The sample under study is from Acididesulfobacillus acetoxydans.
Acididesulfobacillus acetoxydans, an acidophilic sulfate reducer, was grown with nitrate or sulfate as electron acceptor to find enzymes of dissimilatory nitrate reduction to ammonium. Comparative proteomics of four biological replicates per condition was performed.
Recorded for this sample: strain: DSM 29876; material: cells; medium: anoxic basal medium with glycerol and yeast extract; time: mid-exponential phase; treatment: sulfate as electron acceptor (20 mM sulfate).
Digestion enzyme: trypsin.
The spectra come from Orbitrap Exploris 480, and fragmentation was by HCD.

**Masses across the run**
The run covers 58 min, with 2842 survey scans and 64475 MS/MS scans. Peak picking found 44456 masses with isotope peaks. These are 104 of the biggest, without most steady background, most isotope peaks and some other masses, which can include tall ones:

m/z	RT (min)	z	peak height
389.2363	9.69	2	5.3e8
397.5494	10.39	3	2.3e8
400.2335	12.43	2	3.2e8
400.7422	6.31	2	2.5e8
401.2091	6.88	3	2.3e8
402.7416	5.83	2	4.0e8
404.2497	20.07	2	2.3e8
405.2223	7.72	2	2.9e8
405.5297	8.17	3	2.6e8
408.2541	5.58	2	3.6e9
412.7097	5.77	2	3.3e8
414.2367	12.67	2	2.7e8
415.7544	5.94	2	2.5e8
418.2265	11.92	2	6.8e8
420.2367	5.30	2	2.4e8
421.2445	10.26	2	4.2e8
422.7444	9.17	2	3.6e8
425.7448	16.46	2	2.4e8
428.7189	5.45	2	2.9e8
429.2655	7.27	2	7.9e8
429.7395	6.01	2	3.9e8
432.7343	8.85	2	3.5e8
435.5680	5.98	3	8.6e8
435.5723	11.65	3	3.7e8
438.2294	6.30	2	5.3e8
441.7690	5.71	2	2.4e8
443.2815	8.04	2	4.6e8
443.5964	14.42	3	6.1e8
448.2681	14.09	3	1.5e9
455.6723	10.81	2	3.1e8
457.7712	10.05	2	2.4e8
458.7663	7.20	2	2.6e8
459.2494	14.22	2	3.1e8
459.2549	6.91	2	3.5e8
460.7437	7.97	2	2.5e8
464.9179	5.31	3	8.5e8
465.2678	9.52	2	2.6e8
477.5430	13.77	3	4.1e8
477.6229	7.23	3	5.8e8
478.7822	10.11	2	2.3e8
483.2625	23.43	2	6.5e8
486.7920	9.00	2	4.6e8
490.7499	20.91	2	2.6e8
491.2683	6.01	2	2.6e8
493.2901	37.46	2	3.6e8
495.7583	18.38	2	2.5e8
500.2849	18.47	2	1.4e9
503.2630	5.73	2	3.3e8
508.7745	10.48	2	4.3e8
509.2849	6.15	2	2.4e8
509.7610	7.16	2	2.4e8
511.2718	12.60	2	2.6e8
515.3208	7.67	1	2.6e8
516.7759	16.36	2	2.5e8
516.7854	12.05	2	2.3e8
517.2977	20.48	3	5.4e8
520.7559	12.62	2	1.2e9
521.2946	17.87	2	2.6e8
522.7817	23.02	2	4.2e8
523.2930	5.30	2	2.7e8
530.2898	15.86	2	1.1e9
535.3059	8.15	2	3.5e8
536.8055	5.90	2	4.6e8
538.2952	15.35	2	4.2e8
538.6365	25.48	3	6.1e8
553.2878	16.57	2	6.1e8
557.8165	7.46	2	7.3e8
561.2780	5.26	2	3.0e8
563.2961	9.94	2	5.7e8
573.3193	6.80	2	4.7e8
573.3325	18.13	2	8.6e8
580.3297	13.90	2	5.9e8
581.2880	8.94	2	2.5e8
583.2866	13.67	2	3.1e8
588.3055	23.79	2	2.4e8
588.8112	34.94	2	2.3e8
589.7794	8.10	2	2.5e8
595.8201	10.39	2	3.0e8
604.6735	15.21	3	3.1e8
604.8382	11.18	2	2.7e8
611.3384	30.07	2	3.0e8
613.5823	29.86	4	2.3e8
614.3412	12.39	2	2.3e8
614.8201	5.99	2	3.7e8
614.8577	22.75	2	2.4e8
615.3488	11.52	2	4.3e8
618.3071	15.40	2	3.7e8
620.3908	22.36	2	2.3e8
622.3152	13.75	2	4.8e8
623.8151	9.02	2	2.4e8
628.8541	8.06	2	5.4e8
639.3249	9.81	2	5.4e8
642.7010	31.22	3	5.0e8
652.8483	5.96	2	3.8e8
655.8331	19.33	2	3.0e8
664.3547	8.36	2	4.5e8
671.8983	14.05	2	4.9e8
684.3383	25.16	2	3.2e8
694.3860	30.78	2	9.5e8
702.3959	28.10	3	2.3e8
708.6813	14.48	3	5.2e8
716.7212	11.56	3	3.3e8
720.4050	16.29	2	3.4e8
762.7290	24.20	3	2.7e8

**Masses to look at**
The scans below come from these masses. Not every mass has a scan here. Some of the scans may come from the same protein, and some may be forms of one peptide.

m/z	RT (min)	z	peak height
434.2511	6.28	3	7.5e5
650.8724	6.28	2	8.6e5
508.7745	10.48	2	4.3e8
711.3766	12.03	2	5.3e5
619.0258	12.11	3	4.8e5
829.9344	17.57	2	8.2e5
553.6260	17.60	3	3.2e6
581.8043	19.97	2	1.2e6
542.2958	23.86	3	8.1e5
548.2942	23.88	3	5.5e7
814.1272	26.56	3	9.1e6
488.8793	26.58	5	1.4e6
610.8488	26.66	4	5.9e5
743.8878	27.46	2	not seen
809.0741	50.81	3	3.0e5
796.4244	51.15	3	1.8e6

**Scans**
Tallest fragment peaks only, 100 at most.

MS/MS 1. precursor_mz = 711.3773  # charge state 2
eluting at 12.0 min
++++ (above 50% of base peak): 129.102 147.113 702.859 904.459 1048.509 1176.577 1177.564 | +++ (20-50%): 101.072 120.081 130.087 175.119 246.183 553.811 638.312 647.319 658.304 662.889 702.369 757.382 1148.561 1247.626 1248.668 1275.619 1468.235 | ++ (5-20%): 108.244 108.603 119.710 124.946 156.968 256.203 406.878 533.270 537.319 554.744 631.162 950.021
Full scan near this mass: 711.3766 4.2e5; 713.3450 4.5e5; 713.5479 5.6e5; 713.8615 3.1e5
Sequence: SVERGEVFSGQVK [very strong]
Source protein: RNA polymerase sigma factor 54 interaction domain protein (DEACI_0291, A0A8S0W9Y9)
Annotation: 1176.58 [b11+], 129.10 [y1-H2O+], 702.86 [precursor-NH3++], 147.11 [y1+], 904.46 [b8+], 1048.51 [b10+], 246.18 [y2+], 702.37 [precursor-H2O++], 757.38 [b7+], 1275.62 [b12+], 130.09 [y1-NH3+], 120.08 [imm(F)], 658.30 [b6+], 638.31 [b12++], 553.81 [y10++], 101.07 [imm(Q)]

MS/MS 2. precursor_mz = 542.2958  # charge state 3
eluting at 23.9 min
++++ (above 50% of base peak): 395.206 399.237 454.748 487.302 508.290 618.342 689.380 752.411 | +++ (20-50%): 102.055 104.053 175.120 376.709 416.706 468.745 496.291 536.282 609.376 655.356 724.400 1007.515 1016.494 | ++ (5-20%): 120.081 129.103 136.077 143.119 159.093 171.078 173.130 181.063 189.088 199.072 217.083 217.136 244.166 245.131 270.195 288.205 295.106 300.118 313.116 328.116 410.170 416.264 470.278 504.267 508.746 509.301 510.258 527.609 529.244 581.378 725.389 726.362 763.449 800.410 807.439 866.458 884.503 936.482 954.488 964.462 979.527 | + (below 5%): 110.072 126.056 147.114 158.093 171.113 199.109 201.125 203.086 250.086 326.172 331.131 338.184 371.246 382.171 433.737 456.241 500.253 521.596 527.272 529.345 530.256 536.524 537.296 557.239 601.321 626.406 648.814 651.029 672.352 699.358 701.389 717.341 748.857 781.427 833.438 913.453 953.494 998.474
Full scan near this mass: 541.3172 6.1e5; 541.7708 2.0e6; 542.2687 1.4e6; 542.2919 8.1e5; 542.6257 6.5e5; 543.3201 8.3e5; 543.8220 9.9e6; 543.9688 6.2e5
Sequence: RIEPLDTE(-h2o)AMAQIR [weak]; or RIEPLDT(-h2o)EAMAQIR [very weak]
The fragments leave the site open.
Source protein: Nicotinate-nucleotide--dimethylbenzimidazole phosphoribosyltransferase (cobT, A0A8S0XBY8)
Annotation, assuming the first: 487.30 [y4+], 399.24 [b3+], 618.34 [y5+], 689.38 [y6+], 609.38 [b5+], 468.75 [b8++], 175.12 [y1+], 724.40 [b6+], 496.29 [b4+], 102.06 [imm(E)], 536.28 [precursor-H2O+++], 104.05 [imm(M)], 1016.49 [y9+], 1007.52 [b9+], 581.38 [a5+], 199.07 [int DT-H2O], 800.41 [y7+], 416.26 [y3+], 936.48 [b8+], 504.27 [b9++], 189.09 [int DT-CO], 217.08 [int DT], 470.28 [y4-NH3+], 726.36 [y13-NH3++], 270.20 [b2+], 508.75 [y9++], 979.53 [a9+], 807.44 [b7-H2O+], 288.21 [y2+], 328.12 [int DTE(-h2o)], 672.35 [y6-NH3+], 371.25 [a3+], 998.47 [y9-H2O+], 601.32 [y5-NH3+], 158.09 [y1-NH3+], 203.09 [int AM], 326.17 [int PLD]

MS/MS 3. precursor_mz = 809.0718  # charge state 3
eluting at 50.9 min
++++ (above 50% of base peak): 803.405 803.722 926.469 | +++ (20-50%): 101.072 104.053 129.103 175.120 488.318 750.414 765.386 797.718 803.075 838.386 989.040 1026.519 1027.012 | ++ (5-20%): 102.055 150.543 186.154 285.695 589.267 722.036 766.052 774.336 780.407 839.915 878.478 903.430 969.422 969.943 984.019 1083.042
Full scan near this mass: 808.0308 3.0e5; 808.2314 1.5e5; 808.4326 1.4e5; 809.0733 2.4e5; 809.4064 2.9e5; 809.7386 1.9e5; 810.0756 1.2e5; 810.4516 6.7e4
Sequence: MNQSLPPLEQLEEKFDSLLR and a potassium ion in place of a proton (+37.956 Da), position not fixed by the fragments [weak]
Source protein: Nicotinate-nucleotide--dimethylbenzimidazole phosphoribosyltransferase (cobT, A0A8S0XBY8), if the peptide is right
Annotation: 803.41 [precursor-NH3+++], 926.47 [y15++], 488.32 [y4+], 1027.01 [y17++ M+1], 175.12 [y1+], 838.39 [b14++], 765.39 [y19+++], 750.41 [y6+], 104.05 [imm(M)], 803.08 [precursor-H2O+++], 1026.52 [y17++], 101.07 [imm(Q)], 903.43 [b15-NH3++], 969.42 [b16++], 102.06 [imm(E)]

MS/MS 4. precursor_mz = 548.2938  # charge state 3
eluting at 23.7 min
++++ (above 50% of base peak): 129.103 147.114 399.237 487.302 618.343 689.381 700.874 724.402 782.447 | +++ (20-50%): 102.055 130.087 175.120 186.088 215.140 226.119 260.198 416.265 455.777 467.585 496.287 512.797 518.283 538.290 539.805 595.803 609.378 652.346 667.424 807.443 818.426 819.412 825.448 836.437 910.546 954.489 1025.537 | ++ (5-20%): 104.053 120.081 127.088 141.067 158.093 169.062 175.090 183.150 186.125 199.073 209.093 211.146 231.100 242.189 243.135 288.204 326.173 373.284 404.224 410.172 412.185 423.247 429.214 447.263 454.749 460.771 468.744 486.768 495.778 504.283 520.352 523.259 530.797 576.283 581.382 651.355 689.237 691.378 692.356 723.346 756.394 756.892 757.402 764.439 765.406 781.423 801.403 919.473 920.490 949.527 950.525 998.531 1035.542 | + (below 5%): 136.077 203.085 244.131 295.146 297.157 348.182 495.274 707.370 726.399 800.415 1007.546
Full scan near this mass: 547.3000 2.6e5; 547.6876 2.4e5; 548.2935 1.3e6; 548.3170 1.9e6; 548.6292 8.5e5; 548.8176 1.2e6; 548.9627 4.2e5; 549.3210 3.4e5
Sequence: RIEPLDTEAMAQIR [very strong]
Source protein: Nicotinate-nucleotide--dimethylbenzimidazole phosphoribosyltransferase (cobT, A0A8S0XBY8)
Annotation: 689.38 [y6+], 487.30 [y4+], 618.34 [y5+], 724.40 [b6+], 399.24 [b3+], 609.38 [b5+], 102.06 [imm(E)], 807.44 [b7-H2O+], 496.29 [b4+], 954.49 [b8+], 818.43 [y7+], 175.12 [y1+], 825.45 [b7+], 416.27 [y3+], 1025.54 [b9+], 468.74 [b8-H2O++], 104.05 [imm(M)], 326.17 [int PLD], 581.38 [a5+], 288.20 [y2+], 404.22 [b7-H2O++], 919.47 [y8+], 801.40 [y7-NH3+], 158.09 [y1-NH3+], 127.09 [b2-NH3++], 707.37 [b6-NH3+], 800.42 [y7-H2O+]
Further peaks fit a co-eluting peptide: ANKDFFILK (2+, m/z 548.32): 147.11 [y1+], 186.09 [b2+], 260.20 [y2+], 373.28 [y3+], 429.21 [b4+], 520.35 [y4+], 576.28 [b5+], 667.42 [y5+], 723.35 [b6+], 782.45 [y6+], 836.44 [b7+], 910.55 [y7+]

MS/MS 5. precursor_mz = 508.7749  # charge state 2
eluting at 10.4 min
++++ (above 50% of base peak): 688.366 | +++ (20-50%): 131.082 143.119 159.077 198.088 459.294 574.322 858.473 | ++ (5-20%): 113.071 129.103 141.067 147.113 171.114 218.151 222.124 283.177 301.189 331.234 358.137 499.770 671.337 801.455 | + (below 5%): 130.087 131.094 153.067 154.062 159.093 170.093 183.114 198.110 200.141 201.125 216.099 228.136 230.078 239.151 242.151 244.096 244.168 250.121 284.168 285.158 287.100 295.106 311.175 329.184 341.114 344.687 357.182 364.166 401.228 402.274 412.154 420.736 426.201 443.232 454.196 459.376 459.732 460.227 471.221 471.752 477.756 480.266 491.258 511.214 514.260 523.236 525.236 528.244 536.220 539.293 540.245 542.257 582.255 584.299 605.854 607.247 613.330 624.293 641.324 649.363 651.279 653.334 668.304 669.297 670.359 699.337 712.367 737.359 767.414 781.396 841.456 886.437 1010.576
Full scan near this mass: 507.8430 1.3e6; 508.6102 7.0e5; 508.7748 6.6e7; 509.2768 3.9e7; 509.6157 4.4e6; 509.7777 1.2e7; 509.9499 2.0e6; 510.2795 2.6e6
Sequence: GTGINDGALAK [very strong]
Source protein: Nicotinate-nucleotide--dimethylbenzimidazole phosphoribosyltransferase (cobT, A0A8S0XBY8)
Annotation: 688.37 [y7+], 858.47 [y9+], 143.12 [int GI-CO], 459.29 [y5+], 131.08 [a2+], 198.09 [b3-H2O+], 574.32 [y6+], 159.08 [b2+], 218.15 [y2+], 301.19 [a4+], 147.11 [y1+], 671.34 [y7-NH3+], 801.46 [y8+], 358.14 [int NDGA], 499.77 [precursor-H2O++], 331.23 [y3+], 141.07 [b2-H2O+], 129.10 [y1-H2O+], 171.11 [int GI], 130.09 [y1-NH3+], 230.08 [int ND], 426.20 [b5-NH3+], 216.10 [b3+], 402.27 [y4+], 329.18 [b4+], 344.69 [y7++], 287.10 [int NDG], 200.14 [y2-H2O+], 201.13 [y2-NH3+], 480.27 [y10++], 668.30 [b8-H2O+], 540.25 [b6-H2O+], 228.14 [int IN], 244.10 [int DGA], 285.16 [int GIN], 401.23 [y8++], 420.74 [y9-H2O++], 242.15 [int GAL], 670.36 [y7-H2O+], 471.75 [y10-NH3++], 311.18 [b4-H2O+]

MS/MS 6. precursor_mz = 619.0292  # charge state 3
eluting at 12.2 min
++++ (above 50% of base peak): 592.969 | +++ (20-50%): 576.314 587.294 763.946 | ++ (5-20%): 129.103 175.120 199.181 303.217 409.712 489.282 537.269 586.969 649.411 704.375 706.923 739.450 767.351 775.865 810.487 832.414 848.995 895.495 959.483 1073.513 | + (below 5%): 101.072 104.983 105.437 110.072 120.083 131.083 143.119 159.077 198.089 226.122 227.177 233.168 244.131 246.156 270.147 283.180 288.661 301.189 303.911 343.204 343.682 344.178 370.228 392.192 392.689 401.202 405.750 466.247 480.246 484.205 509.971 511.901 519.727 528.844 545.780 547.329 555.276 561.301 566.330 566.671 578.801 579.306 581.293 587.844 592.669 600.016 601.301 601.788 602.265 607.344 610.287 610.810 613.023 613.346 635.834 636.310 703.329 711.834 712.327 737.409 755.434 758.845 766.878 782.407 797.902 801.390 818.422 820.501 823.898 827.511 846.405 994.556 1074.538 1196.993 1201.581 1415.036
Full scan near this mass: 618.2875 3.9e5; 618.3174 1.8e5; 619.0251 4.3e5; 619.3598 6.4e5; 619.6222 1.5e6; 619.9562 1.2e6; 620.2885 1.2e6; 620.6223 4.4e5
Sequence: GTGINDGALAKKREVLGR [strong]
Source protein: Nicotinate-nucleotide--dimethylbenzimidazole phosphoribosyltransferase (cobT, A0A8S0XBY8)
Annotation: 763.95 [y14++], 649.41 [y12++], 849.00 [y16++], 706.92 [y13++], 175.12 [y1+], 613.35 [precursor-NH3+++], 755.43 [y14-NH3++], 198.09 [b3-H2O+], 613.02 [precursor-H2O+++], 159.08 [b2+], 131.08 [a2+], 600.02 [y17+++], 547.33 [y15+++]

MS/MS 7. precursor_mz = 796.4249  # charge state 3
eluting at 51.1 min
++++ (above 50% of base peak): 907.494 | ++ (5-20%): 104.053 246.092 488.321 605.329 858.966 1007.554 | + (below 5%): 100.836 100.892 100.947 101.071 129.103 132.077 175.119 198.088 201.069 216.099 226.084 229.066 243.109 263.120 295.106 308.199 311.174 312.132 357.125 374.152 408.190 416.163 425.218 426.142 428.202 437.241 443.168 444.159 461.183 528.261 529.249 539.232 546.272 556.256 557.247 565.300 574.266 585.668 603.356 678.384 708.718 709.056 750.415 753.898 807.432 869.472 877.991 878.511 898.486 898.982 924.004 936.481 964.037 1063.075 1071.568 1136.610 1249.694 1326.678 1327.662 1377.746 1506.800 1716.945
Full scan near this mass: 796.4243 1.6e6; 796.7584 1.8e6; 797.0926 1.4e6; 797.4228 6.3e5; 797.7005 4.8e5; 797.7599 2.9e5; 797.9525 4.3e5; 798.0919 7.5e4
Sequence: MNQSLPPLEQLEEKFDSLLR [strong]
Source protein: Nicotinate-nucleotide--dimethylbenzimidazole phosphoribosyltransferase (cobT, A0A8S0XBY8)
Annotation: 907.49 [y15++], 858.97 [y14++], 104.05 [imm(M)], 246.09 [b2+], 1007.55 [y8+], 488.32 [y4+], 374.15 [b3+], 898.98 [y15-NH3++], 443.17 [b4-H2O+], 964.04 [y16++], 878.51 [y7+], 461.18 [b4+], 101.07 [imm(Q)], 243.11 [int NQ], 1136.61 [y9+], 750.42 [y6+], 898.49 [y15-H2O++], 437.24 [int PPLE], 556.26 [b5-H2O+], 444.16 [b4-NH3+], 574.27 [b5+], 1063.08 [y18-NH3++], 1377.75 [y11+], 175.12 [y1+], 546.27 [a5+], 1249.69 [y10+], 1716.95 [y14+], 565.30 [int PPLEQ], 357.13 [b3-NH3+], 216.10 [int QS], 229.07 [b2-NH3+], 198.09 [int QS-H2O], 753.90 [y12++], 557.25 [b5-NH3+], 308.20 [int LPP], 1506.80 [y12+], 678.38 [int PPLEQL], 1071.57 [y18++], 603.36 [y5+]

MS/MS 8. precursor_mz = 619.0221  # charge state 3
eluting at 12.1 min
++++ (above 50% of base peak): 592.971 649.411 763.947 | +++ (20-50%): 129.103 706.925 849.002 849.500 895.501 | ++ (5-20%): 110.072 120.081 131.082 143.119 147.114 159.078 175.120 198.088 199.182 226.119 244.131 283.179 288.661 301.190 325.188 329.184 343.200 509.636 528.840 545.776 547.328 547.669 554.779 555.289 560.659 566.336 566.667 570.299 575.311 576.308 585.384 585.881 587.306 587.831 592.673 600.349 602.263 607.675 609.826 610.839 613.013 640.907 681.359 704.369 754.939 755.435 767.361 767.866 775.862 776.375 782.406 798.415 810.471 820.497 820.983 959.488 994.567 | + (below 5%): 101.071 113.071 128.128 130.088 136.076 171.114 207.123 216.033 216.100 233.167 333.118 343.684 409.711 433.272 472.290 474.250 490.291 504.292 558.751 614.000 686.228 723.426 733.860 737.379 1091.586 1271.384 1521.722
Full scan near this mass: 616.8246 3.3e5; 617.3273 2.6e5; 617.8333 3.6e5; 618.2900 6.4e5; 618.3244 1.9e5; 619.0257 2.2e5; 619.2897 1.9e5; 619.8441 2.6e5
The same precursor as scan 6 and at about the same time. Recurring here: scan 6's b2+, y1+, y12++, y13++, y14++, y15+++ and y16++.
Sequence: GTGINDGALAKKREVLGR [strong]
Source protein: Nicotinate-nucleotide--dimethylbenzimidazole phosphoribosyltransferase (cobT, A0A8S0XBY8)
Annotation: 763.95 [y14++], 649.41 [y12++], 706.93 [y13++], 849.50 [y16++ M+1], 849.00 [y16++], 198.09 [b3-H2O+], 175.12 [y1+], 566.67 [y16+++ M+1], 301.19 [a4+], 566.34 [y16+++], 755.44 [y14-NH3++], 547.33 [y15+++], 528.84 [y9++], 131.08 [a2+], 585.88 [y10++ M+1], 159.08 [b2+], 820.50 [y15++], 585.38 [y10++], 754.94 [y14-H2O++], 329.18 [b4+], 216.10 [b3+]
Further peaks fit a co-eluting peptide: DKVITSGGIYGK (2+, m/z 619.34): 147.11 [y1+], 244.13 [b2+], 343.20 [b3+], 681.36 [y7+], 782.41 [y8+], 895.50 [y9+], 994.57 [y10+], 1091.59 [b11+]

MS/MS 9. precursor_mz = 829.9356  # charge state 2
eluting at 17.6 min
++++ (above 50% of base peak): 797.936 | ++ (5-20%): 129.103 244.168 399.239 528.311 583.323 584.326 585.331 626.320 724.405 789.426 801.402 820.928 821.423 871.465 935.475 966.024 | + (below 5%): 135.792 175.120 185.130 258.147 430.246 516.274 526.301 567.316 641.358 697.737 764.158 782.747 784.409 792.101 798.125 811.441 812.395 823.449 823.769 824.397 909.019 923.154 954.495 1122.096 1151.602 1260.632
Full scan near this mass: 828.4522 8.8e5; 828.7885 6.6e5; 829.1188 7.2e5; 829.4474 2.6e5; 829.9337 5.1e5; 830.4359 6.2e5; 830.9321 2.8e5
Against scan 4, the neutral mass is about 16.00 Da heavier. The peaks in common include that scan's b3+, b6+, b8+ and y1+. Moved by the same mass: that scan's y8+ to 935.48.
Sequence: RIEPLDTEAM(ox)AQIR [strong]
Source protein: Nicotinate-nucleotide--dimethylbenzimidazole phosphoribosyltransferase (cobT, A0A8S0XBY8)
Annotation: 797.94 [precursor-CH4SO++], 724.41 [b6+], 821.42 [precursor-NH3++], 935.48 [y8+], 399.24 [b3+], 820.93 [precursor-H2O++], 871.47 [y8-CH4SO+], 175.12 [y1+], 1260.63 [y11+], 954.50 [b8+]

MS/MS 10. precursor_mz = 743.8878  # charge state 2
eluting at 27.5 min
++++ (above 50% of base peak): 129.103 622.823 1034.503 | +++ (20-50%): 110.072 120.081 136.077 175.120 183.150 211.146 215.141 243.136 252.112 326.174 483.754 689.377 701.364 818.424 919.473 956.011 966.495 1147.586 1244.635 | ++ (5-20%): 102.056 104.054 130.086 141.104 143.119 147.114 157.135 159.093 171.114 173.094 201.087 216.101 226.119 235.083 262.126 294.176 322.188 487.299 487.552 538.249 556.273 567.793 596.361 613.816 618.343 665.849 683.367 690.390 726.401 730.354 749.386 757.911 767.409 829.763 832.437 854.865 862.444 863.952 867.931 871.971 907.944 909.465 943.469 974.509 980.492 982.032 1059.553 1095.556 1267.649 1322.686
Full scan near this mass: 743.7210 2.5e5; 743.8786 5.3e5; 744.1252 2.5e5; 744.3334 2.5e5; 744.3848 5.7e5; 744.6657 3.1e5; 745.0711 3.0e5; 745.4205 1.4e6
Relative to scan 4, the neutral mass is about 156.10 Da lighter. Shared peaks include scan 4's y1+, y4+, y5+, y6+, y7+ and y8+. Moved by the same mass: scan 4's b3+ to 243.14 (b2+ here).
Sequence: IEPLDTEAMAQIR [very strong]
Source protein: Nicotinate-nucleotide--dimethylbenzimidazole phosphoribosyltransferase (cobT, A0A8S0XBY8)
Annotation: 622.82 [y11++], 1034.50 [y9+], 1244.64 [y11+], 689.38 [y6+], 919.47 [y8+], 215.14 [a2+], 818.42 [y7+], 1147.59 [y10+], 243.14 [b2+], 175.12 [y1+], 326.17 [int PLD], 102.06 [imm(E)], 487.30 [y4+], 613.82 [y11-H2O++], 104.05 [imm(M)], 618.34 [y5+]

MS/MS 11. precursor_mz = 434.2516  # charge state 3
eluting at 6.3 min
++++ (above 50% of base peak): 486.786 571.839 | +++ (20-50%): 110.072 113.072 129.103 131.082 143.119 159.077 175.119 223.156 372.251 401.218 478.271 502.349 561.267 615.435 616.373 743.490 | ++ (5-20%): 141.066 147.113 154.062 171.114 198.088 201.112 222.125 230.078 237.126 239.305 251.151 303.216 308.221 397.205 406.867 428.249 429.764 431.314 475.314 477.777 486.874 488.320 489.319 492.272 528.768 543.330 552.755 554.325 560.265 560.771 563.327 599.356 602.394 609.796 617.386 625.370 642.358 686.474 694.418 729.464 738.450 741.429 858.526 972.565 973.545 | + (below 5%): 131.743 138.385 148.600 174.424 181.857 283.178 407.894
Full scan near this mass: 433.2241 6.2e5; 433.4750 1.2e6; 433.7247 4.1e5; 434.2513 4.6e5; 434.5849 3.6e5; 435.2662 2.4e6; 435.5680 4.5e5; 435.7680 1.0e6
Compared with scan 5, the neutral mass is about 284.20 Da heavier. Shared peaks include scan 5's b2+. Shifted by that mass: scan 5's y1+ to 431.31 (y3+ here), y2+ to 502.35 (y4+ here), y3+ to 615.44 (y5+ here), y4+ to 686.47 (y6+ here), y5+ to 743.49 (y7+ here).
Sequence: GTGINDGALAKKR [very strong]
Source protein: Nicotinate-nucleotide--dimethylbenzimidazole phosphoribosyltransferase (cobT, A0A8S0XBY8)
Annotation: 486.79 [y9++], 571.84 [y11++], 143.12 [int GI-CO], 131.08 [a2+], 175.12 [y1+], 502.35 [y4+], 372.25 [y7++], 743.49 [y7+], 478.27 [y9-NH3++], 615.44 [y5+], 159.08 [b2+], 972.57 [y9+], 429.76 [y8++], 858.53 [y8+], 428.25 [precursor-H2O+++], 543.33 [y10++], 563.33 [y11-NH3++], 171.11 [int GI], 141.07 [b2-H2O+], 686.47 [y6+], 308.22 [y5++], 431.31 [y3+], 198.09 [b3-H2O+], 477.78 [y9-H2O++], 230.08 [int ND], 303.22 [y2+]

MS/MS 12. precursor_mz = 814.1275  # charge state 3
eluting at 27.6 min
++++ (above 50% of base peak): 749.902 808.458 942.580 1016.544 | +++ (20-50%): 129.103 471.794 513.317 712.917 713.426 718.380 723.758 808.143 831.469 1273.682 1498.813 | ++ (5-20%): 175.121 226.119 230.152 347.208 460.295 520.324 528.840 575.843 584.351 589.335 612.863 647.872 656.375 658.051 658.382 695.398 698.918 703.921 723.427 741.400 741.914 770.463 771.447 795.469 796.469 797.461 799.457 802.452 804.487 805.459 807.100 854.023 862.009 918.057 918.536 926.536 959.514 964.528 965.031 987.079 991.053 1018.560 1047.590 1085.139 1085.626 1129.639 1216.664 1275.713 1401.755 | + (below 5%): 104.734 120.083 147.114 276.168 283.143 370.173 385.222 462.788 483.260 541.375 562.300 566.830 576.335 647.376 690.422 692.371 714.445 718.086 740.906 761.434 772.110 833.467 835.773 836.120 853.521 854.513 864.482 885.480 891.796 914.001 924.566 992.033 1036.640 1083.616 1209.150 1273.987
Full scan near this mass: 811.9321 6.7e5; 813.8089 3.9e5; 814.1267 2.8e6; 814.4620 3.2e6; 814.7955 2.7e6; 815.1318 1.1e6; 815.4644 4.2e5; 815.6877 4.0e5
Sequence: KRLDSLTKPQGSLGQLEEIATR [very strong]
Source protein: Nicotinate-nucleotide--dimethylbenzimidazole phosphoribosyltransferase (cobT, A0A8S0XBY8)
Annotation: 749.90 [y14++], 942.58 [b8+], 808.46 [precursor-NH3+++], 1016.54 [y9+], 713.43 [b6+], 1273.68 [y12+], 712.92 [b13++], 831.47 [y7+], 718.38 [y6+], 1498.81 [y14+], 471.79 [b8++], 513.32 [b4+], 1129.64 [y10+], 805.46 [b15++], 741.40 [y14-NH3++], 965.03 [y18++ M+1], 589.34 [y5+], 656.38 [b12++], 796.47 [b7-H2O+], 584.35 [b10++], 959.51 [y8+], 991.05 [b18++], 964.53 [y18++], 226.12 [int PQ], 1216.66 [y11+], 797.46 [b7-NH3+], 520.32 [b9++], 175.12 [y1+], 460.30 [y4+], 862.01 [b16++], 347.21 [y3+], 703.92 [b13-H2O++], 1401.76 [y13+], 612.86 [b11++], 575.84 [b10-NH3++], 1047.59 [b19++], 926.54 [b17++], 647.87 [b12-NH3++], 230.15 [int TK], 370.17 [int PQGS], 283.14 [int PQG], 483.26 [int PQGSL], 864.48 [y16++], 276.17 [y2+], 647.38 [b12-H2O++], 385.22 [int RLD], 462.79 [b8-H2O++], 740.91 [y14-H2O++], 924.57 [b8-H2O+], 692.37 [y13-H2O++]

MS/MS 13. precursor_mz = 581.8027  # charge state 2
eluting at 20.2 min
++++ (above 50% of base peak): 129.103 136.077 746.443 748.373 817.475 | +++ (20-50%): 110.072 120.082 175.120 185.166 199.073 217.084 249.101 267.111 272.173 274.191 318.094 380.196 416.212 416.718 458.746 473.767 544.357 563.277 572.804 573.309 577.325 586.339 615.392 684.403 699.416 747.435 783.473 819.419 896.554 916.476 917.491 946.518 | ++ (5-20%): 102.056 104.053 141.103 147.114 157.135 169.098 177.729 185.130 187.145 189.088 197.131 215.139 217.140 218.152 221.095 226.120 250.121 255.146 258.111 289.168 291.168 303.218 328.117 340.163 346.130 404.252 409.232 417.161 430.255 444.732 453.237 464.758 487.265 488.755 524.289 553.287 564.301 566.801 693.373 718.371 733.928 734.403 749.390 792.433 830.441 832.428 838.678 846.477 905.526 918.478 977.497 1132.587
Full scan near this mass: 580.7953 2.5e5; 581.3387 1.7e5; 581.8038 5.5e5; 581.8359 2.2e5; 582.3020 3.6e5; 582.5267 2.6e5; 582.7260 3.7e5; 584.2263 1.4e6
Sequence: DTEAMAQIRK [very strong]
Source protein: Nicotinate-nucleotide--dimethylbenzimidazole phosphoribosyltransferase (cobT, A0A8S0XBY8)
Annotation: 129.10 [y1-H2O+], 746.44 [y6+], 817.48 [y7+], 573.31 [precursor-H2O++ M+1], 615.39 [y5+], 572.80 [precursor-H2O++], 199.07 [b2-H2O+], 217.08 [b2+], 946.52 [y8+], 544.36 [y4+], 473.77 [y8++], 328.12 [b3-H2O+], 147.11 [y1+], 102.06 [imm(E)], 417.16 [b4+], 524.29 [y9++], 104.05 [imm(M)], 464.76 [y8-H2O++], 189.09 [a2+], 346.13 [b3+], 303.22 [y2+], 409.23 [y7++]

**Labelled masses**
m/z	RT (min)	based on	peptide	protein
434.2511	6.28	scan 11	GTGINDGALAKKR	cobT
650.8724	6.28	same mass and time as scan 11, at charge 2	GTGINDGALAKKR	cobT
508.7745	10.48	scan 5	GTGINDGALAK	cobT
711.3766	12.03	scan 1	SVERGEVFSGQVK	RNA polymerase sigma factor 54 interaction domain protein (A0A8S0W9Y9)
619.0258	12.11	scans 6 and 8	GTGINDGALAKKREVLGR	cobT
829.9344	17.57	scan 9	RIEPLDTEAM(ox)AQIR	cobT
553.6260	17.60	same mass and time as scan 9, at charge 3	RIEPLDTEAM(ox)AQIR	cobT
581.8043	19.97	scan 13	DTEAMAQIRK	cobT
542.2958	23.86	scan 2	RIEPLDTE(-h2o)AMAQIR (site uncertain)	cobT
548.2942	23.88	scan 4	RIEPLDTEAMAQIR	cobT
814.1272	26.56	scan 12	KRLDSLTKPQGSLGQLEEIATR	cobT
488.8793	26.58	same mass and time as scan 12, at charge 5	KRLDSLTKPQGSLGQLEEIATR	cobT
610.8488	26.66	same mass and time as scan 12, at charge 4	KRLDSLTKPQGSLGQLEEIATR	cobT
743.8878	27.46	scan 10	IEPLDTEAMAQIR	cobT
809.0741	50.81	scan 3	MNQSLPPLEQLEEKFDSLLR with a potassium ion in place of a proton (+37.956 Da) (unlocalised) (only a guess)	cobT, if the peptide is right
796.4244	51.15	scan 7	MNQSLPPLEQLEEKFDSLLR	cobT

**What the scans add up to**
- Scans 2, 4, 5, 6, 7, 8, 9, 10, 11, 12 and 13: 8 peptides of Nicotinate-nucleotide--dimethylbenzimidazole phosphoribosyltransferase (cobT, A0A8S0XBY8). These scans cover residues 1-56 and 213-230 of its 362 residues. Scan 3 may belong here too.